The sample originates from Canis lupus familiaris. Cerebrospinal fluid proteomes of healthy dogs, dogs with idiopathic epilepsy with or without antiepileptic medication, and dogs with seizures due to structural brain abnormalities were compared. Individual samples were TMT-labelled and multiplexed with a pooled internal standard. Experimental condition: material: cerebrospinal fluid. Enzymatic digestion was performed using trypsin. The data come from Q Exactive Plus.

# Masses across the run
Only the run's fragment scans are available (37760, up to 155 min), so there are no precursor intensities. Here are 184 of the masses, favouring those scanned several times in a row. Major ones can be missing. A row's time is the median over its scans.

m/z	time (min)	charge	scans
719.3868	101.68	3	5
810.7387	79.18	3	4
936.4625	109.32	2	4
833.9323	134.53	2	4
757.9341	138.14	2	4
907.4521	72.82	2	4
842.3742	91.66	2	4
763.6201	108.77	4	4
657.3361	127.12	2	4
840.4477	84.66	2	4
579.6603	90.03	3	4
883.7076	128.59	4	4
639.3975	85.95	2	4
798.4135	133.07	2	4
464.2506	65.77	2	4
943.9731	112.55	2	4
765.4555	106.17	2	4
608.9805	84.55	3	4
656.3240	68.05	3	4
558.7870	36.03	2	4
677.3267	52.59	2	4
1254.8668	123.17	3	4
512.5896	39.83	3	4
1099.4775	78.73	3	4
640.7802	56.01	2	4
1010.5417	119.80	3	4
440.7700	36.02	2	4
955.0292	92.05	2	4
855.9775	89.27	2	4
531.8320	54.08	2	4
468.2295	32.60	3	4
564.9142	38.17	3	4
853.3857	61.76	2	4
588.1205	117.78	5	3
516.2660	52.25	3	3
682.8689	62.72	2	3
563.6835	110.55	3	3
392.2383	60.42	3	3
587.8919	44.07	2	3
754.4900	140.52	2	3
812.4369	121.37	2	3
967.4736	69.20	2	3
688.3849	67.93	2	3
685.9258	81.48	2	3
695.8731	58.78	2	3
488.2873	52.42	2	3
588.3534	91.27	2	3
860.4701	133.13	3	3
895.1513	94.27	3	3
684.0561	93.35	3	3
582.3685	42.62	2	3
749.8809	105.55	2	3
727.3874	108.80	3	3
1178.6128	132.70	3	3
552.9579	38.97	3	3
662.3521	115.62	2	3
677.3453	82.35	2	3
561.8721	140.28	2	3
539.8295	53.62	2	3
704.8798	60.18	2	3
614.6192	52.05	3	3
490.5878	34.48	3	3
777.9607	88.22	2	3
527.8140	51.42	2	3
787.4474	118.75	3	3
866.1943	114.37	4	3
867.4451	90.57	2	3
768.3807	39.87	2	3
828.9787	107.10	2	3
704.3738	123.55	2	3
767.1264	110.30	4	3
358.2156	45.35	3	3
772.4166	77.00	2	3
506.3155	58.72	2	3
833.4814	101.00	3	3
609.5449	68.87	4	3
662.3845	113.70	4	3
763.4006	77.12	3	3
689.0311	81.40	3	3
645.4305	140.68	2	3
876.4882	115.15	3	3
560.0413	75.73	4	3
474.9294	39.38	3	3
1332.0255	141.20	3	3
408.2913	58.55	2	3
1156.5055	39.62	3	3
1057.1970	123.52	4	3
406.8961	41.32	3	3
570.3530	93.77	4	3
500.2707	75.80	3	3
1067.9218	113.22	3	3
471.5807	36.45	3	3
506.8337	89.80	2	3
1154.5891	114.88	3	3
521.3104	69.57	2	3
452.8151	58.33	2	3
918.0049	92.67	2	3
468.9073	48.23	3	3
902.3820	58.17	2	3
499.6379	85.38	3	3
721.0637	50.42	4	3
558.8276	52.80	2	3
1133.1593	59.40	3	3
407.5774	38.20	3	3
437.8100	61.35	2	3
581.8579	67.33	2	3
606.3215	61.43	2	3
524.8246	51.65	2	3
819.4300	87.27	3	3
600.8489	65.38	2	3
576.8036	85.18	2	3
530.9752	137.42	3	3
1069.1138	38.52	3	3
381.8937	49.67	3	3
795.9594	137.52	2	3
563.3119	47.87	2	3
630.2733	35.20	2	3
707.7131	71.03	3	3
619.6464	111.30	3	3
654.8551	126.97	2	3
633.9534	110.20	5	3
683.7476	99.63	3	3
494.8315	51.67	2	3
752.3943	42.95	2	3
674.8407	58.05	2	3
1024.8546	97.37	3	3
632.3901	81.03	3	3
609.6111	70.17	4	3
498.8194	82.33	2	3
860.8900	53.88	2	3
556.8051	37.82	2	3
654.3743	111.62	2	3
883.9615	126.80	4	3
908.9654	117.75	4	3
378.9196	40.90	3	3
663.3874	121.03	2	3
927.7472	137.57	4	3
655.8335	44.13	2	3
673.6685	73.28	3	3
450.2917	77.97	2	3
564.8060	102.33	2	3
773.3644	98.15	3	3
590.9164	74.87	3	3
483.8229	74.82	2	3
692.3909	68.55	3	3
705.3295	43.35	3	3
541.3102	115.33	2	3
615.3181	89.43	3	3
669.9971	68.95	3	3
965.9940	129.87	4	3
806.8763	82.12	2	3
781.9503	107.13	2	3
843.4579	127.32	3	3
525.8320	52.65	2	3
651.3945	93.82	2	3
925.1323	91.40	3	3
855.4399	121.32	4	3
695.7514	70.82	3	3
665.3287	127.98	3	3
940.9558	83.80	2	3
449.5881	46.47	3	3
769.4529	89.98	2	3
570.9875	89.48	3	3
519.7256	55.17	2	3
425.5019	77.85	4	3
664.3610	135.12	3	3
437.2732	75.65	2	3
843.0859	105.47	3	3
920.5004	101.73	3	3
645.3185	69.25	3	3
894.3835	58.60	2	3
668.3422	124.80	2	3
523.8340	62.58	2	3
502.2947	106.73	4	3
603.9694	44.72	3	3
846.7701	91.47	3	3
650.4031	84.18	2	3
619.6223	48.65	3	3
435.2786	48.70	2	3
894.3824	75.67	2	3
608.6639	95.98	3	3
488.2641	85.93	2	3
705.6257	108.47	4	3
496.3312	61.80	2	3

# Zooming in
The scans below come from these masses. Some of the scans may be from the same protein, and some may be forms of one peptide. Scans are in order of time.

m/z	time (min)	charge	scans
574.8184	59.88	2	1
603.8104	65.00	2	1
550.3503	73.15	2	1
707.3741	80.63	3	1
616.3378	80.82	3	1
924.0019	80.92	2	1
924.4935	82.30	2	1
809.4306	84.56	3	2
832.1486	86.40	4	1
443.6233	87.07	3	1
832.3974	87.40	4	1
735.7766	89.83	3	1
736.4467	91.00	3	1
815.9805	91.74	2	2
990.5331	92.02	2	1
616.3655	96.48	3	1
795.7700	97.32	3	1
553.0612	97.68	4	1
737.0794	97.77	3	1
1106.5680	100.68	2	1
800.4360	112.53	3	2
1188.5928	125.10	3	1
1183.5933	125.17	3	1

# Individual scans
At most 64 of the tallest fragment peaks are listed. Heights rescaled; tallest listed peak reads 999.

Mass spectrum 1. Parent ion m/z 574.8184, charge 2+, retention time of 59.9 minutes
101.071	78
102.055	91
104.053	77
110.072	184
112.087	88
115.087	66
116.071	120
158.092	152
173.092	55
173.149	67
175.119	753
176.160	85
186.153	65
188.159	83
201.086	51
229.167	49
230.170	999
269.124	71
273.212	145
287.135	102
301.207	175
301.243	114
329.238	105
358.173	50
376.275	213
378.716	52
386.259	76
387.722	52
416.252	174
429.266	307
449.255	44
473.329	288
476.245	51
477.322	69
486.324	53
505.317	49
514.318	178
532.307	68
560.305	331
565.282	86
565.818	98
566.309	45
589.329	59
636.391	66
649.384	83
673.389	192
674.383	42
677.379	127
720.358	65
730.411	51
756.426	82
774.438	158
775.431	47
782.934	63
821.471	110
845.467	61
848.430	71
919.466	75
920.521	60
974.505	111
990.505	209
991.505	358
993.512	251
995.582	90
Likeliest peptide: (+229.16)-AQMLTAER (prob. 0.99)
Assignments: 175.119 y1, 476.245 y4, 589.329 y5, 848.430 y7, 301.207 b1, 429.266 b2, 560.305 b3, 673.389 b4, 774.438 b5, 845.467 b6, 158.092 y1-NH3, 287.135 y2-NH3, 358.173 y3-NH3, 756.426 b5-H2O, 273.212 a1, 532.307 a3, 565.818 prec-H2O++, 566.309 prec-NH3++, 101.071 imm Q, 102.055 imm E, 104.053 imm M, 112.087 imm R-NH3, 230.170 cleaved tag

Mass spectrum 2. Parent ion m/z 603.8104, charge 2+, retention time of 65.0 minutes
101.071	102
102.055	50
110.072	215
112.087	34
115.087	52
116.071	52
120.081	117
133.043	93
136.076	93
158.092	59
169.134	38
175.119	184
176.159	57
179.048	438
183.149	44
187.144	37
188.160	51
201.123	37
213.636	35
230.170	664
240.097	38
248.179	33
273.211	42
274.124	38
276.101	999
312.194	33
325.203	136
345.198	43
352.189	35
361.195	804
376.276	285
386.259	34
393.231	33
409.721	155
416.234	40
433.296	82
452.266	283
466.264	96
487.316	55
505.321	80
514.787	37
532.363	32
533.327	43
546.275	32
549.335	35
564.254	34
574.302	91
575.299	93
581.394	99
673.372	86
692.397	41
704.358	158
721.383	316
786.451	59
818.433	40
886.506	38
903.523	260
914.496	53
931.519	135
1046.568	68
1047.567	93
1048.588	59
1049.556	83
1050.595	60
Likeliest peptide: (+229.16)-YRGDPIPC(+57.02) (prob. 0.98)
Assignments: 179.048 y1, 276.101 y2, 393.231 b1, 549.335 b2, 721.383 b4, 361.195 b4++, 818.433 b5, 409.721 b5++, 931.519 b6, 466.264 b6++, 514.787 b7++, 704.358 b4-NH3, 352.189 b4-H2O++, 914.496 b6-NH3, 903.523 a6, 112.087 imm R-NH3, 133.043 imm C(cam), 136.076 imm Y, 230.170 cleaved tag

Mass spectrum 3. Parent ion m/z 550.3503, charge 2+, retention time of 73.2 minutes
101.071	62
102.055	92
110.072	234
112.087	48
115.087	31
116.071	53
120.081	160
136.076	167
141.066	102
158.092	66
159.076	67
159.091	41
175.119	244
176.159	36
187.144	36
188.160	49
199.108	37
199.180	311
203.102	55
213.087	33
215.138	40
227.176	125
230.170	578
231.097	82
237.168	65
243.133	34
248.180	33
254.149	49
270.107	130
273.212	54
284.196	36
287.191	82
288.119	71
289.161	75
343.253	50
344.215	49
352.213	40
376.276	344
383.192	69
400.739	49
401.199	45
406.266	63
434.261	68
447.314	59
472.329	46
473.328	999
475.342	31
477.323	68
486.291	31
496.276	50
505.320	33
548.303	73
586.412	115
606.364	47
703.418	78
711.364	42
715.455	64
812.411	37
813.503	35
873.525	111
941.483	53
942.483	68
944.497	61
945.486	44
Likeliest peptide: LLGTELPK(+229.16) (prob. 0.99)
Assignments: 376.276 y1, 473.328 y2, 586.412 y3, 715.455 y4, 873.525 y6, 227.176 b2, 284.196 b3, 496.276 b5-H2O, 199.180 a2, 270.107 int. GTE-H2O, 288.119 int. GTE, 102.055 imm E, 230.170 cleaved tag

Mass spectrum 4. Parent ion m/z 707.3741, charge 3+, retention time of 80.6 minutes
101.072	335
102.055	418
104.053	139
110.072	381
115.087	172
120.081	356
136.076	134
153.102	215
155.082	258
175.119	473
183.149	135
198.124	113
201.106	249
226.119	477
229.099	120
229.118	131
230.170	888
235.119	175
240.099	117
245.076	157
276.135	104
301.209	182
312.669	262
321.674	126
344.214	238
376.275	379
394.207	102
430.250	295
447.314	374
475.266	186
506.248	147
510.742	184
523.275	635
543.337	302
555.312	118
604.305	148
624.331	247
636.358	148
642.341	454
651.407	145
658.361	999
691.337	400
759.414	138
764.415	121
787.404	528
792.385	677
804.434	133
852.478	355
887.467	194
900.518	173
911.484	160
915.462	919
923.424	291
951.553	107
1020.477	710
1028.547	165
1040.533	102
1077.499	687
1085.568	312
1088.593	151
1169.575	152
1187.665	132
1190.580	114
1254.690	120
Likeliest peptide: (+229.16)-NPNSPIVEEFQIPHNR (prob. 0.99)
Assignments: 175.119 y1, 523.275 y4, 636.358 y5, 764.415 y6, 911.484 y7, 1040.533 y8, 1169.575 y9, 344.214 b1, 555.312 b3, 642.341 b4, 852.478 b6, 951.553 b7, 506.248 y4-NH3, 624.331 b4-H2O, 101.072 imm Q, 102.055 imm E, 110.072 imm H, 120.081 imm F, 230.170 cleaved tag

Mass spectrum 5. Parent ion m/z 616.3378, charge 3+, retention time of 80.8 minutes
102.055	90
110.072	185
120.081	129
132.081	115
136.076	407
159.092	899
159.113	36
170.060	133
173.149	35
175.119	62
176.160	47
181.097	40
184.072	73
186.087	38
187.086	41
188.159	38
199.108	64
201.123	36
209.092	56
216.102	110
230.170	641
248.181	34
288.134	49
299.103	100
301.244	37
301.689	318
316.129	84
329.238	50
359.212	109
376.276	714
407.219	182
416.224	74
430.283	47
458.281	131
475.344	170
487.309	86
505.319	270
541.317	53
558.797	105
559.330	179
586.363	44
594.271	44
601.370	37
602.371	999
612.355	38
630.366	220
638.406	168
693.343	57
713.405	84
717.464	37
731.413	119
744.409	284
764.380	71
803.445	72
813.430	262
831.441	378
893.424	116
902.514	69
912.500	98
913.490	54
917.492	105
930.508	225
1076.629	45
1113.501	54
Likeliest peptide: (+229.16)-EVTANSVWEPEK(+229.16) (prob. 0.99)
Assignments: 376.276 y1, 505.319 y2, 602.371 y3, 301.689 y3++, 731.413 y4, 917.492 y5, 359.212 b1, 458.281 b2, 559.330 b3, 630.366 b4, 744.409 b5, 831.441 b6, 930.508 b7, 487.309 y2-H2O, 713.405 y4-H2O, 541.317 b3-H2O, 612.355 b4-H2O, 813.430 b6-H2O, 912.500 b7-H2O, 913.490 b7-NH3, 430.283 a2, 803.445 a6, 902.514 a7, 186.087 int. AN, 201.123 int. VT, 288.134 int. WE-CO, 316.129 int. WE, 102.055 imm E, 159.092 imm W, 230.170 cleaved tag

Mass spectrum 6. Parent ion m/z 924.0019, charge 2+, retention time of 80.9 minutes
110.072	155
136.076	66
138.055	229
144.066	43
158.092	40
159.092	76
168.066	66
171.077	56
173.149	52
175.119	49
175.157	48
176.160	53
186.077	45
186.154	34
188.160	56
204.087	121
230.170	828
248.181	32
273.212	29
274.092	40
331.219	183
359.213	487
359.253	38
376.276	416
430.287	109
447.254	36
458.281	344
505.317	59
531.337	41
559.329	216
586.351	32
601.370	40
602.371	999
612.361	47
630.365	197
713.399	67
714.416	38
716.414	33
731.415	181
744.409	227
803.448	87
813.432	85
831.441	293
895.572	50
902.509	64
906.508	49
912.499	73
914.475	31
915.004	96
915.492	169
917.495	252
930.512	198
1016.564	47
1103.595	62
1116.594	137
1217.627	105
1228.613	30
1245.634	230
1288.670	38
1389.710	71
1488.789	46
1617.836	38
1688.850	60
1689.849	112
Same neutral mass as scan 5, at another charge and at about the same time. Recurring here: that scan's b5, b6, b7, y1, y2, y3, y4 and y5.
Likeliest peptide: (+229.16)-EVTANSVWEPEK(+229.16) (prob. 0.99)
Assignments: 376.276 y1, 505.317 y2, 602.371 y3, 731.415 y4, 917.495 y5, 1016.564 y6, 1103.595 y7, 1217.627 y8, 1288.670 y9, 1389.710 y10, 1488.789 y11, 359.213 b1, 458.281 b2, 559.329 b3, 630.365 b4, 744.409 b5, 831.441 b6, 930.512 b7, 1116.594 b8, 1245.634 b9, 359.253 y1-NH3, 713.399 y4-H2O, 612.361 b4-H2O, 813.432 b6-H2O, 912.499 b7-H2O, 1228.613 b9-NH3, 331.219 a1, 430.287 a2, 531.337 a3, 716.414 a5, 803.448 a6, 902.509 a7, 915.004 prec-H2O++, 915.492 prec-NH3++, 159.092 imm W, 230.170 cleaved tag

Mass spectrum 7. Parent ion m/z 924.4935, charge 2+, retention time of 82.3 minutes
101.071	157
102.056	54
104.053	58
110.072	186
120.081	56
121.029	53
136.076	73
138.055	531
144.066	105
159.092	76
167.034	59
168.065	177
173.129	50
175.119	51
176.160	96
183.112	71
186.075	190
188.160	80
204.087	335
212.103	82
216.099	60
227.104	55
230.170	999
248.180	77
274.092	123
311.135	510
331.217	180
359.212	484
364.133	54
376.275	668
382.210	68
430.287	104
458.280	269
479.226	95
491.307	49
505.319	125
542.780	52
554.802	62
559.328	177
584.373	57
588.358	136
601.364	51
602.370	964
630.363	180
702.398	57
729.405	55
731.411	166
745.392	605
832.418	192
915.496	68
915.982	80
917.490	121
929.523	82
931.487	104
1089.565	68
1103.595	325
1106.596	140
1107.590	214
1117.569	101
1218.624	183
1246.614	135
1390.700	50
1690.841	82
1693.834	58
Compared with scan 5, this peptide measures about 0.98 Da heavier. Shared peaks include that scan's b2, b3, b4, y1, y2, y3, y4 and y5. Moved by the same mass: scan 5's b5 to 745.392, b6 to 832.418, b7 to 931.487.
Likeliest peptide: (+229.16)-EVTAN(+0.98)SVWEPEK(+229.16) (prob. 0.99)
Assignments: 376.275 y1, 505.319 y2, 602.370 y3, 731.411 y4, 917.490 y5, 1103.595 y7, 1218.624 y8, 1390.700 y10, 359.212 b1, 458.280 b2, 559.328 b3, 630.363 b4, 745.392 b5, 832.418 b6, 931.487 b7, 1117.569 b8, 1246.614 b9, 331.217 a1, 430.287 a2, 915.982 prec-NH3++, 227.104 int. EP, 102.056 imm E, 159.092 imm W, 230.170 cleaved tag

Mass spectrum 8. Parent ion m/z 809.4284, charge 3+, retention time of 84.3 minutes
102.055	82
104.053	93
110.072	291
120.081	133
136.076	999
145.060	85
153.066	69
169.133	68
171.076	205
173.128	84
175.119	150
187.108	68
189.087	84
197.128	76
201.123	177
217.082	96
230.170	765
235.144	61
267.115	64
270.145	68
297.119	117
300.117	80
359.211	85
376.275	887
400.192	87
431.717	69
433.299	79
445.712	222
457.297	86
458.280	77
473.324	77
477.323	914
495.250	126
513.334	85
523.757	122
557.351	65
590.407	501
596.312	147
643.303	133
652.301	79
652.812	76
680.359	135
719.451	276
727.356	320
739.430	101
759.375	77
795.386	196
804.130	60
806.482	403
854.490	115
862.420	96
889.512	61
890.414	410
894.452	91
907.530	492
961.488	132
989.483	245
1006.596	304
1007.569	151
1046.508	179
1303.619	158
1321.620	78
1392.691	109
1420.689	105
Likeliest peptide: NREPVMYVGSTSVVTSELTK(+229.16) (prob. 0.99)
Assignments: 376.275 y1, 477.323 y2, 590.407 y3, 719.451 y4, 806.482 y5, 907.530 y6, 1006.596 y7, 400.192 b3, 596.312 b5, 727.356 b6, 890.414 b7, 445.712 b7++, 989.483 b8, 495.250 b8++, 1046.508 b9, 523.757 b9++, 1321.620 b12, 1420.689 b13, 889.512 y6-H2O, 1303.619 b12-H2O, 652.301 b12-H2O++, 862.420 a7, 961.488 a8, 1392.691 a13, 145.060 int. GS, 169.133 int. PV-CO, 171.076 int. ST-H2O, 173.128 int. VT-CO, 187.108 int. SV, 189.087 int. ST, 197.128 int. PV, 201.123 int. VT, 217.082 int. SE, 102.055 imm E, 104.053 imm M, 136.076 imm Y, 230.170 cleaved tag

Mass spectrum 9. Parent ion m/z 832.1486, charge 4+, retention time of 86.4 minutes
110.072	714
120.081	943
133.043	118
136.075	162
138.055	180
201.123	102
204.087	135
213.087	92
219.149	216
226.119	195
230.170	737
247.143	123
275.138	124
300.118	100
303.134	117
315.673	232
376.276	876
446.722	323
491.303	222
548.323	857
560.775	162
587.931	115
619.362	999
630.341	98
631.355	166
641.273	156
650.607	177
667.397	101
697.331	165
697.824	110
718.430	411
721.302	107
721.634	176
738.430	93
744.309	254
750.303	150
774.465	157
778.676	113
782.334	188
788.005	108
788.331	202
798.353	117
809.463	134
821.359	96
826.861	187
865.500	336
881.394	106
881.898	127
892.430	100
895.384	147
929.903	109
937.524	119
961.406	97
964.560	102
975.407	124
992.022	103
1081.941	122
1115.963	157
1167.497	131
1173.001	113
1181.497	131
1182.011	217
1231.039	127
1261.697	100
Likeliest peptide: (+229.16)-REDFDVESADSN(+0.98)GHC(+57.02)PDSLVFVAGDK(+229.16) (prob. 0.90)
Assignments: 376.276 y1, 491.303 y2, 548.323 y3, 619.362 y4, 718.430 y5, 865.500 y6, 964.560 y7, 630.341 b3, 315.673 b3++, 892.430 b5, 446.722 b5++, 560.775 b7++, 697.331 b10++, 798.353 b12++, 826.861 b13++, 895.384 b14++, 975.407 b15++, 650.607 b15+++, 721.302 b17+++, 750.303 b18+++, 1181.497 b19++, 788.005 b19+++, 1231.039 b20++, 1261.697 y10-H2O, 631.355 y10-H2O++, 1115.963 b18-H2O++, 1173.001 b19-NH3++, 201.123 int. SL, 213.087 int. PD, 219.149 int. VF-CO, 247.143 int. VF, 300.118 int. PDS, 110.072 imm H, 120.081 imm F, 133.043 imm C(cam), 230.170 cleaved tag, 721.634 b17+++ isotope

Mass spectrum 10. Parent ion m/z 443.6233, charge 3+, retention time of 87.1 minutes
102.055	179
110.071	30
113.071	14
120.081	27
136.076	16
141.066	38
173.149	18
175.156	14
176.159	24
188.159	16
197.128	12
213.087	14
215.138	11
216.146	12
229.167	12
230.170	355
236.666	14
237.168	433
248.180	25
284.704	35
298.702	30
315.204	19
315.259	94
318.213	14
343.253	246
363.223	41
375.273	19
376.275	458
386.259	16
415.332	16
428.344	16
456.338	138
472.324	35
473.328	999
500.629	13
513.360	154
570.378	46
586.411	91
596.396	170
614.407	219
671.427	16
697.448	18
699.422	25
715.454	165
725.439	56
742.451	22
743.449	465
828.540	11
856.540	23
Compared with scan 3, the neutral mass is about 229.16 Da heavier. Recurring here: scan 3's y1, y2, y3 and y4. Moved by the same mass: that scan's b2 to 456.338, b3 to 513.360.
Likeliest peptide: (+229.16)-LLGTELPK(+229.16) (prob. 0.99)
Assignments: 376.275 y1, 473.328 y2, 237.168 y2++, 586.411 y3, 715.454 y4, 343.253 b1, 456.338 b2, 513.360 b3, 614.407 b4, 743.449 b5, 856.540 b6, 697.448 y4-H2O, 596.396 b4-H2O, 725.439 b5-H2O, 315.259 a1, 428.344 a2, 828.540 a6, 102.055 imm E, 230.170 cleaved tag

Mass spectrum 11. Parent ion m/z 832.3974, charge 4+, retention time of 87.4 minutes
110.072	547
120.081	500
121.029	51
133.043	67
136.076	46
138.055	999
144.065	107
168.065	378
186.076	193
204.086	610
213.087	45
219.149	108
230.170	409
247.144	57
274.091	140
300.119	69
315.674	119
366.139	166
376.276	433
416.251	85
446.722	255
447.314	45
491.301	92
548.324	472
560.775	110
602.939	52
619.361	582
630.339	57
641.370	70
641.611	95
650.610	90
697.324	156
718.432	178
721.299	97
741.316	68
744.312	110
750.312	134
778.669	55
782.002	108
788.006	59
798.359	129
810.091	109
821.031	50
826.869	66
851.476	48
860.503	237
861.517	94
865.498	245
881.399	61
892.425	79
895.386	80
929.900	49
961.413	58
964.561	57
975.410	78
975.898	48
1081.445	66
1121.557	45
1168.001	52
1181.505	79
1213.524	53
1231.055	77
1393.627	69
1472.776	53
Likeliest peptide: (+229.16)-REDFDVESADSN(+0.98)GHC(+57.02)PDSLVFVAGDK(+229.16) selected as M+1 (prob. 0.90)
Assignments: 376.276 y1, 491.301 y2, 548.324 y3, 619.361 y4, 718.432 y5, 865.498 y6, 964.561 y7, 630.339 b3, 315.674 b3++, 892.425 b5, 446.722 b5++, 560.775 b7++, 1393.627 b10, 697.324 b10++, 798.359 b12++, 826.869 b13++, 895.386 b14++, 975.410 b15++, 650.610 b15+++, 1081.445 b17++, 721.299 b17+++, 750.312 b18+++, 1181.505 b19++, 788.006 b19+++, 1231.055 b20++, 821.031 b20+++, 213.087 int. PD, 219.149 int. VF-CO, 247.144 int. VF, 300.119 int. PDS, 110.072 imm H, 120.081 imm F, 133.043 imm C(cam), 230.170 cleaved tag

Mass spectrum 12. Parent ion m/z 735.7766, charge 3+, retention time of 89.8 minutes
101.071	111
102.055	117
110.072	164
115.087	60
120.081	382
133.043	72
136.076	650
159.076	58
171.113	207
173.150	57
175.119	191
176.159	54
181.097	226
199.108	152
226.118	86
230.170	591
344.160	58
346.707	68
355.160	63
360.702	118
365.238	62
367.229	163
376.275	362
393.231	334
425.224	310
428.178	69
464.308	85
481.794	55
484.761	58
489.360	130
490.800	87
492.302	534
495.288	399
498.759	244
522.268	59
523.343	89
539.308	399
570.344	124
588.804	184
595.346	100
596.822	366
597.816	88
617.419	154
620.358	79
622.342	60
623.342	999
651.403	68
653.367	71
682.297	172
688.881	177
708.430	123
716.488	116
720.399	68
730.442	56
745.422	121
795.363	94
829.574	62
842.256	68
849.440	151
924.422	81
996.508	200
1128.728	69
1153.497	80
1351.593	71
Likeliest peptide: (+229.16)-K(+229.16)NFNN(+0.98)DIALVQLK(+229.16) (prob. 0.95)
Assignments: 376.275 y1, 489.360 y2, 617.419 y3, 716.488 y4, 829.574 y5, 1128.728 y8, 481.794 b4++, 539.308 b5++, 596.822 b6++, 653.367 b7++, 688.881 b8++, 745.422 b9++, 101.071 imm Q, 120.081 imm F, 230.170 cleaved tag

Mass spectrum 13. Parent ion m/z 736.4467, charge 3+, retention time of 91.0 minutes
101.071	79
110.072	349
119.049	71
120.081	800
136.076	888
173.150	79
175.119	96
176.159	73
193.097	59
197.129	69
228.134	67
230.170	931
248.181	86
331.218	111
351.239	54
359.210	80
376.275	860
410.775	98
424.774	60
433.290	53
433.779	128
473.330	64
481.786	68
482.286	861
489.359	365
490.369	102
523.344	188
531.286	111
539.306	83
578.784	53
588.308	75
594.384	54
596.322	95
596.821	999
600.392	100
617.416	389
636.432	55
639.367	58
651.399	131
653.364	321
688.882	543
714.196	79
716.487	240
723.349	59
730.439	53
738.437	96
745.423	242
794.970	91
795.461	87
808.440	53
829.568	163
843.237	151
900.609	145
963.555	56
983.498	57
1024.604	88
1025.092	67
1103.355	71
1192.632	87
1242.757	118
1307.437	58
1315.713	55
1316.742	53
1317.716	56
Likeliest peptide: (+229.16)-K(+229.16)NFN(+0.98)NDIALVQLK(+229.16) selected as M+2 (prob. 0.90)
Assignments: 376.275 y1, 489.359 y2, 617.416 y3, 716.487 y4, 829.568 y5, 900.609 y6, 1242.757 y9, 351.239 b2++, 424.774 b3++, 963.555 b4, 482.286 b4++, 539.306 b5++, 1192.632 b6, 596.821 b6++, 653.364 b7++, 688.882 b8++, 745.423 b9++, 600.392 y3-NH3, 588.308 b6-NH3++, 228.134 int. VQ, 101.071 imm Q, 120.081 imm F, 230.170 cleaved tag

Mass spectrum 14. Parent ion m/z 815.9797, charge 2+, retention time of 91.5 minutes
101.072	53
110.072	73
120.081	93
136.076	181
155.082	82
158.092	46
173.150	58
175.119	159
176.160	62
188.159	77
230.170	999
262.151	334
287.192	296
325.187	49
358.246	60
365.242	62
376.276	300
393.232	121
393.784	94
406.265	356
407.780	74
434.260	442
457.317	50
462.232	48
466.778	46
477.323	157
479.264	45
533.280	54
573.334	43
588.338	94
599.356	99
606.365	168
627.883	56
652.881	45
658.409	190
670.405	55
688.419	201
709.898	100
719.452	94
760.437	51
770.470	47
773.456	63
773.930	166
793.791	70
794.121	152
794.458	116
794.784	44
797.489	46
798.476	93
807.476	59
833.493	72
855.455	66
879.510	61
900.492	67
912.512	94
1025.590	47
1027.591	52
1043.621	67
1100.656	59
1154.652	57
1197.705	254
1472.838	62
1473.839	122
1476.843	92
Likeliest peptide: (+229.16)-GFPGPLNIETK(+229.16) (prob. 0.99)
Assignments: 376.276 y1, 477.323 y2, 606.365 y3, 719.452 y4, 833.493 y5, 1043.621 y7, 1100.656 y8, 1197.705 y9, 599.356 y9++, 287.192 b1, 434.260 b2, 588.338 b4, 798.476 b6, 912.512 b7, 1025.590 b8, 1154.652 b9, 406.265 a2, 807.476 prec-NH3++, 325.187 int. PLN, 479.264 int. PGPLN, 120.081 imm F, 230.170 cleaved tag

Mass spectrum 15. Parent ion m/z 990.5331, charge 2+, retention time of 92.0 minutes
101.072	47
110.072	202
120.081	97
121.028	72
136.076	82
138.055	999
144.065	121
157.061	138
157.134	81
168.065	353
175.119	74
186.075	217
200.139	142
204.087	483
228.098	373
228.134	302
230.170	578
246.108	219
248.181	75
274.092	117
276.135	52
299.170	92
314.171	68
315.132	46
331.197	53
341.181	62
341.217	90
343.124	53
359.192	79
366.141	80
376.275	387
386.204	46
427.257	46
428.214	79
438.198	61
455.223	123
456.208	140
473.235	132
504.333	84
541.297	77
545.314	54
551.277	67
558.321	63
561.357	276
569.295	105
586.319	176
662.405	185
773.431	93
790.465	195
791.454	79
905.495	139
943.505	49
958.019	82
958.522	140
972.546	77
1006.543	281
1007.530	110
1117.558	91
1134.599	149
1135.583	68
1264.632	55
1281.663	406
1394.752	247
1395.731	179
Likeliest peptide: SSALNIIFQTDQTGQK(+229.16) (prob. 0.99)
Assignments: 376.275 y1, 504.333 y2, 561.357 y3, 662.405 y4, 790.465 y5, 905.495 y6, 1006.543 y7, 1134.599 y8, 1281.663 y9, 1394.752 y10, 246.108 b3, 359.192 b4, 473.235 b5, 586.319 b6, 773.431 y5-NH3, 1117.558 y8-NH3, 1264.632 y9-NH3, 157.061 b2-H2O, 228.098 b3-H2O, 341.181 b4-H2O, 455.223 b5-H2O, 456.208 b5-NH3, 569.295 b6-NH3, 331.197 a4, 558.321 a6, 200.139 int. LN-CO, 228.134 int. LN, 276.135 int. FQ, 299.170 int. ALN, 341.217 int. LNI, 386.204 int. SALN, 101.072 imm Q, 120.081 imm F, 230.170 cleaved tag

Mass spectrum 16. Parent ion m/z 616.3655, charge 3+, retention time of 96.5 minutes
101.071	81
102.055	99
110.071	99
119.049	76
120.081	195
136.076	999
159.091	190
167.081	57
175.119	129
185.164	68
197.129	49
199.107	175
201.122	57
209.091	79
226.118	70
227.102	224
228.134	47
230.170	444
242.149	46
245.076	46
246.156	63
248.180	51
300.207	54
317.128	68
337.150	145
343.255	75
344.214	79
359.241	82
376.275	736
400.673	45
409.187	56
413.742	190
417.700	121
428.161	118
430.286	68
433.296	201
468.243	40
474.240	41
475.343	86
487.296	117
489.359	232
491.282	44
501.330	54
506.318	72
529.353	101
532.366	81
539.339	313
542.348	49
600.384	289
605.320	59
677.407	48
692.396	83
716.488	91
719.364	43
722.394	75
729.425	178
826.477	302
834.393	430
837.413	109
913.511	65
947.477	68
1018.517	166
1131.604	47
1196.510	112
Compared with scan 12, the neutral mass is about 358.23 Da lighter. Shared peaks include that scan's y1, y2 and y4.
Likeliest peptide: (+229.16)-NFNNDIALVQLK(+229.16) (prob. 0.99)
Assignments: 376.275 y1, 489.359 y2, 716.488 y4, 344.214 b1, 491.282 b2, 605.320 b3, 719.364 b4, 834.393 b5, 947.477 b6, 1018.517 b7, 1131.604 b8, 600.384 y3-NH3, 101.071 imm Q, 120.081 imm F, 230.170 cleaved tag

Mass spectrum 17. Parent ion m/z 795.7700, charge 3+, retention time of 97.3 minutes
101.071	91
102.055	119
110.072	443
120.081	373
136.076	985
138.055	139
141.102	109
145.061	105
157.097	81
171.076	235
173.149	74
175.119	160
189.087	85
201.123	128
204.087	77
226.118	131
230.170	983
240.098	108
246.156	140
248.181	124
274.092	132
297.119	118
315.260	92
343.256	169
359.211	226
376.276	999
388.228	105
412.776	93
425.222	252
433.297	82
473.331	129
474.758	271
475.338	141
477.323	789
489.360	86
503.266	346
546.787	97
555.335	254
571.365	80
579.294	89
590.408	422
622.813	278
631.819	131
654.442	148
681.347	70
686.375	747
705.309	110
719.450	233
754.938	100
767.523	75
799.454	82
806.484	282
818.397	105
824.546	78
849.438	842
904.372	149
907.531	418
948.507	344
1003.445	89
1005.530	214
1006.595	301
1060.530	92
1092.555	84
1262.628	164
Compared with scan 8, the neutral mass is about 40.98 Da lighter. Shared peaks include that scan's y1, y2, y3, y4, y5, y6 and y7. Moved by the same mass: that scan's b3 to 359.211 (b1 here), b5 to 555.335 (b3 here), b6 to 686.375 (b4 here), b7 to 849.438 (b5 here), b8 to 948.507 (b6 here).
Likeliest peptide: (+229.16)-EPVMYVGSTSVVTSELTK(+229.16) (prob. 0.99)
Assignments: 376.276 y1, 477.323 y2, 590.408 y3, 719.450 y4, 806.484 y5, 907.531 y6, 1006.595 y7, 359.211 b1, 555.335 b3, 686.375 b4, 849.438 b5, 948.507 b6, 1005.530 b7, 1092.555 b8, 1262.628 b10-H2O, 145.061 int. GS, 157.097 int. VG, 171.076 int. ST-H2O, 189.087 int. ST, 201.123 int. VT, 102.055 imm E, 136.076 imm Y, 230.170 cleaved tag

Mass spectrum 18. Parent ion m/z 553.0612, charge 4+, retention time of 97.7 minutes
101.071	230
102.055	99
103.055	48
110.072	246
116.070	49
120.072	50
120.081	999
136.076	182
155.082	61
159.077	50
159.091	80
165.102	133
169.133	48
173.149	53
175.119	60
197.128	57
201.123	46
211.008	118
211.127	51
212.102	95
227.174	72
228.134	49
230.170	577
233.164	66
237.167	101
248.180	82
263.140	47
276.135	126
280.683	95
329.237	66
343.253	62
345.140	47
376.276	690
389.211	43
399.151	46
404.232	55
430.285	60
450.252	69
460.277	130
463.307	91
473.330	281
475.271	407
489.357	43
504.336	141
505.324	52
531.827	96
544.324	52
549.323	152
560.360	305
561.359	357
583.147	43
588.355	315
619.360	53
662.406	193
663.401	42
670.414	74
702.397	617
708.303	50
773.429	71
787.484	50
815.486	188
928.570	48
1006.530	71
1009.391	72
Relative to scan 15, the neutral mass is about 229.16 Da heavier. Recurring here: scan 15's y1, y2, y3, y4 and y7. Shifted by that mass: that scan's b3 to 475.271, b4 to 588.355, b5 to 702.397, b6 to 815.486.
Likeliest peptide: (+229.16)-SSALNIIFQTDQTGQK(+229.16) (prob. 0.99)
Assignments: 376.276 y1, 504.336 y2, 561.359 y3, 662.406 y4, 1006.530 y7, 404.232 b2, 475.271 b3, 588.355 b4, 702.397 b5, 815.486 b6, 928.570 b7, 544.324 y3-NH3, 773.429 y5-NH3, 560.360 a4, 787.484 a6, 159.077 int. SA, 227.174 int. II, 228.134 int. LN, 276.135 int. FQ, 345.140 int. QTD, 101.071 imm Q, 120.081 imm F, 230.170 cleaved tag

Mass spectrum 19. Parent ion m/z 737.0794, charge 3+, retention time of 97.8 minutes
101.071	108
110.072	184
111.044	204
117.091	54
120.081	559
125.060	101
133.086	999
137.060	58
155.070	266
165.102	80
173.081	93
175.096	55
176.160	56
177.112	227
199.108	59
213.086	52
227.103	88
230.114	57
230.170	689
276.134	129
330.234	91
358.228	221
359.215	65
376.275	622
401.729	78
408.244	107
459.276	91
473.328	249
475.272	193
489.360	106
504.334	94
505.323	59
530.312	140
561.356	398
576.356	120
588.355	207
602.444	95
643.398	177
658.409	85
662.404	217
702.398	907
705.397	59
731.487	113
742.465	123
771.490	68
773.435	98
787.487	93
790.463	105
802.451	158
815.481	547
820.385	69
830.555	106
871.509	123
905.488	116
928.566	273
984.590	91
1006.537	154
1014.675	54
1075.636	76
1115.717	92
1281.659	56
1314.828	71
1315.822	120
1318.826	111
The same neutral mass as scan 18, at another charge and at about the same time. The peaks in common include that scan's b5, b6, b7, y1, y2, y3, y4 and y7.
Likeliest peptide: (+229.16)-SSALNIIFQTDQTGQK(+229.16) (prob. 0.99)
Assignments: 376.275 y1, 504.334 y2, 561.356 y3, 662.404 y4, 790.463 y5, 905.488 y6, 1006.537 y7, 1281.659 y9, 475.272 b3, 588.355 b4, 702.398 b5, 815.481 b6, 928.566 b7, 1075.636 b8, 773.435 y5-NH3, 787.487 a6, 230.114 int. QT, 276.134 int. FQ, 101.071 imm Q, 120.081 imm F, 230.170 cleaved tag
Likely interfering peptide: (+229.16)-QTALVELLK(+229.16) (2+), giving 459.276 b2, 489.360 y2, 530.312 b3, 602.444 y3, 643.398 b4, 731.487 y4, 742.465 b5, 830.555 y5, 871.509 b6, 984.590 b7, 1014.675 y7, 1115.717 y8

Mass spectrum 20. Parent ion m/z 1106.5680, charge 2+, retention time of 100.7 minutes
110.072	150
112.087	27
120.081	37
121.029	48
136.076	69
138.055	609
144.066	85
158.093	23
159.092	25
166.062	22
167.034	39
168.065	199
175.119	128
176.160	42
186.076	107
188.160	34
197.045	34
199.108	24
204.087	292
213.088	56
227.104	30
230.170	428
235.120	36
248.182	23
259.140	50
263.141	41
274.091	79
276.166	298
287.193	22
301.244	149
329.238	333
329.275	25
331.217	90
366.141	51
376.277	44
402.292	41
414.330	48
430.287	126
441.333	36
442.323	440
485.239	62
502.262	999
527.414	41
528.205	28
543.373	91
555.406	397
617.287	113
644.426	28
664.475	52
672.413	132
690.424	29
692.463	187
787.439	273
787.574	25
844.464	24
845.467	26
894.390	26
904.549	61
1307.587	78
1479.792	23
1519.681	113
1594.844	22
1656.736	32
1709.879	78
Likeliest peptide: (+229.16)-VIIHPDWEFLDDPETR selected as M+1 (prob. 0.99)
Assignments: 175.119 y1, 276.166 y2, 502.262 y4, 617.287 y5, 1307.587 y10, 1519.681 y12, 1656.736 y13, 329.238 b1, 442.323 b2, 555.406 b3, 692.463 b4, 904.549 b6, 1594.844 b11, 1709.879 b12, 158.093 y1-NH3, 259.140 y2-NH3, 485.239 y4-NH3, 301.244 a1, 414.330 a2, 527.414 a3, 664.475 a4, 199.108 int. PE-CO, 213.088 int. PD, 227.104 int. PE, 235.120 int. HP, 528.205 int. PDWE, 110.072 imm H, 112.087 imm R-NH3, 120.081 imm F, 159.092 imm W, 230.170 cleaved tag

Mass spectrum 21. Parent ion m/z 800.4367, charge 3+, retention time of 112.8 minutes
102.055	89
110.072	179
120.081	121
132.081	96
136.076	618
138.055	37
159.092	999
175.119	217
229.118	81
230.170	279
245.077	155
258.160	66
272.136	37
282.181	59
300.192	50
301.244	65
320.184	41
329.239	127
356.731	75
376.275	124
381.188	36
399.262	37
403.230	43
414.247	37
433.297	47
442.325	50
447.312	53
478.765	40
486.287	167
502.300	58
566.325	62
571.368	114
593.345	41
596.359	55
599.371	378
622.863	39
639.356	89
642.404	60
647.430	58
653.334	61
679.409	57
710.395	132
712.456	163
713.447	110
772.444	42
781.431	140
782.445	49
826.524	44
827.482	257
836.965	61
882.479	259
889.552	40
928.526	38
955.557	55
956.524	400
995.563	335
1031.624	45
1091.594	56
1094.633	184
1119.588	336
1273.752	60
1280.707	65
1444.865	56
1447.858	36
Likeliest peptide: (+229.16)-AGGALIDEYWVLTAAHVVER (prob. 0.99)
Assignments: 175.119 y1, 403.230 y3, 502.300 y4, 639.356 y5, 320.184 y5++, 710.395 y6, 781.431 y7, 882.479 y8, 995.563 y9, 1094.633 y10, 1280.707 y11, 486.287 b4, 599.371 b5, 712.456 b6, 827.482 b7, 956.524 b8, 1119.588 b9, 928.526 a8, 1091.594 a9, 229.118 int. ID, 245.077 int. DE, 381.188 int. TAAH, 102.055 imm E, 110.072 imm H, 136.076 imm Y, 159.092 imm W, 230.170 cleaved tag

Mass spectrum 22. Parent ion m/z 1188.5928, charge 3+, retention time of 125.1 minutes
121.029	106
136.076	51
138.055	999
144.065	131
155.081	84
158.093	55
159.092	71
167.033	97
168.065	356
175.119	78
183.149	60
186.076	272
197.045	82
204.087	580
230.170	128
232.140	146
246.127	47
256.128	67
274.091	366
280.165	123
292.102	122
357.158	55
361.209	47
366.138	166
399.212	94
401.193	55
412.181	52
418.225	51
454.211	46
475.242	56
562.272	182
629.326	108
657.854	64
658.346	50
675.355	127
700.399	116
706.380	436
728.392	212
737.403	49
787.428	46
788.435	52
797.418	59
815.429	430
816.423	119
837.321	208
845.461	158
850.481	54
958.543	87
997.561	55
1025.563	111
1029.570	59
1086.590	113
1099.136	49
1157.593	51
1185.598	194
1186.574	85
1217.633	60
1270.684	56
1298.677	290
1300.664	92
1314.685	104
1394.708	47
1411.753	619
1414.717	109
Likeliest peptide: (+229.16)-MGPNVSPIC(+57.02)LP(+15.99)GTSSEYDPPMGALGLISGWGR selected as M+2 (prob. 0.90)
Assignments: 175.119 y1, 232.140 y2, 475.242 y4, 562.272 y5, 675.355 y6, 788.435 y7, 845.461 y8, 958.543 y9, 1029.570 y10, 1086.590 y11, 1217.633 y12, 1314.685 y13, 657.854 y13++, 706.380 y14++, 361.209 b1, 418.225 b2, 629.326 b4, 728.392 b5, 815.429 b6, 1025.563 b8, 1185.598 b9, 1298.677 b10, 1411.753 b11, 158.093 y1-NH3, 401.193 y3-NH3, 797.418 b6-H2O, 1394.708 b11-NH3, 700.399 a5, 787.428 a6, 997.561 a8, 1157.593 a9, 1270.684 a10, 155.081 int. GP, 357.158 int. PMGA, 454.211 int. PPMGA, 136.076 imm Y, 159.092 imm W, 230.170 cleaved tag

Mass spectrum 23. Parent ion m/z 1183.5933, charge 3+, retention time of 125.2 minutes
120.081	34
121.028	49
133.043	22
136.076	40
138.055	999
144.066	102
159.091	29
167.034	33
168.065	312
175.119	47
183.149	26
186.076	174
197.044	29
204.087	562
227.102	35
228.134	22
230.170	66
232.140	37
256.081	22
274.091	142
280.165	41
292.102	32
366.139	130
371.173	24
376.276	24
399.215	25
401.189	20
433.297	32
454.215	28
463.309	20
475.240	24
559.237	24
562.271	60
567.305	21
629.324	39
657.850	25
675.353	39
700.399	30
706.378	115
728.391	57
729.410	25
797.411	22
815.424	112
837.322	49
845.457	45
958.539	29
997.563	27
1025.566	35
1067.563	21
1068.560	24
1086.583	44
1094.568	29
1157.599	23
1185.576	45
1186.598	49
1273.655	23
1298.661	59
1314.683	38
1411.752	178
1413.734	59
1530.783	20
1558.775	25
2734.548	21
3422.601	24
Likeliest peptide: (+229.16)-MGPNVSPIC(+57.02)LPGTSSEYDPPMGALGLISGWGR selected as M+3 (prob. 0.90)
Assignments: 175.119 y1, 232.140 y2, 475.240 y4, 562.271 y5, 675.353 y6, 845.457 y8, 958.539 y9, 1086.583 y11, 1314.683 y13, 657.850 y13++, 1411.752 y14, 706.378 y14++, 629.324 b4, 728.391 b5, 815.424 b6, 1025.566 b8, 1185.576 b9, 1298.661 b10, 401.189 y3-NH3, 797.411 b6-H2O, 700.399 a5, 997.563 a8, 1157.599 a9, 371.173 int. PIC(+57.02), 133.043 imm C(cam), 136.076 imm Y, 159.091 imm W, 230.170 cleaved tag

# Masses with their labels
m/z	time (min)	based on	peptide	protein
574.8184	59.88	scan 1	(+229.16)-AQMLTAER	C1S
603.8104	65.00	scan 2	(+229.16)-YRGDPIPC(+57.02)	C1S
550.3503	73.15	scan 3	LLGTELPK(+229.16)	C1S
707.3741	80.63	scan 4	(+229.16)-NPNSPIVEEFQIPHNR	C1S
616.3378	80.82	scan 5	(+229.16)-EVTANSVWEPEK(+229.16)	C1S
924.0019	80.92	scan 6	(+229.16)-EVTANSVWEPEK(+229.16)	C1S
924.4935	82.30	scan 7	(+229.16)-EVTAN(+0.98)SVWEPEK(+229.16)	C1S
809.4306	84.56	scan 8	NREPVMYVGSTSVVTSELTK(+229.16)	C1S
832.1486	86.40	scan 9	(+229.16)-REDFDVESADSN(+0.98)GHC(+57.02)PDSLVFVAGDK(+229.16)	C1S
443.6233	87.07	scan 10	(+229.16)-LLGTELPK(+229.16)	C1S
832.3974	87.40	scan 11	(+229.16)-REDFDVESADSN(+0.98)GHC(+57.02)PDSLVFVAGDK(+229.16) selected as M+1	C1S
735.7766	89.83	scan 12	(+229.16)-K(+229.16)NFNN(+0.98)DIALVQLK(+229.16)	C1S
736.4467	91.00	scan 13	(+229.16)-K(+229.16)NFN(+0.98)NDIALVQLK(+229.16) selected as M+2	C1S
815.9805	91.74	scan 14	(+229.16)-GFPGPLNIETK(+229.16)	C1S
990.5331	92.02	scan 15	SSALNIIFQTDQTGQK(+229.16)	C1S
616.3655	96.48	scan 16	(+229.16)-NFNNDIALVQLK(+229.16)	C1S
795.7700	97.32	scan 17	(+229.16)-EPVMYVGSTSVVTSELTK(+229.16)	C1S
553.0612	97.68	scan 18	(+229.16)-SSALNIIFQTDQTGQK(+229.16)	C1S
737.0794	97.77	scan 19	(+229.16)-SSALNIIFQTDQTGQK(+229.16)	C1S
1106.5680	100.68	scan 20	(+229.16)-VIIHPDWEFLDDPETR selected as M+1	C1S
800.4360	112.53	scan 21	(+229.16)-AGGALIDEYWVLTAAHVVER	C1S
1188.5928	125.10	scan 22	(+229.16)-MGPNVSPIC(+57.02)LP(+15.99)GTSSEYDPPMGALGLISGWGR selected as M+2	C1S
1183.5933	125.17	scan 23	(+229.16)-MGPNVSPIC(+57.02)LPGTSSEYDPPMGALGLISGWGR selected as M+3	C1S

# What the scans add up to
- Scans 1, 2, 3, 4, 5, 6, 7, 8, 9, 10, 11, 12, 13, 14, 15, 16, 17, 18, 19, 20, 21, 22 and 23: 15 peptides of Complement C1s subcomponent (C1S, A0A8I3PUL5). These scans cover residues 97-112, 227-252, 261-287, 294-301, 304-315, 420-427, 467-543 and 548-579 of its 696 residues.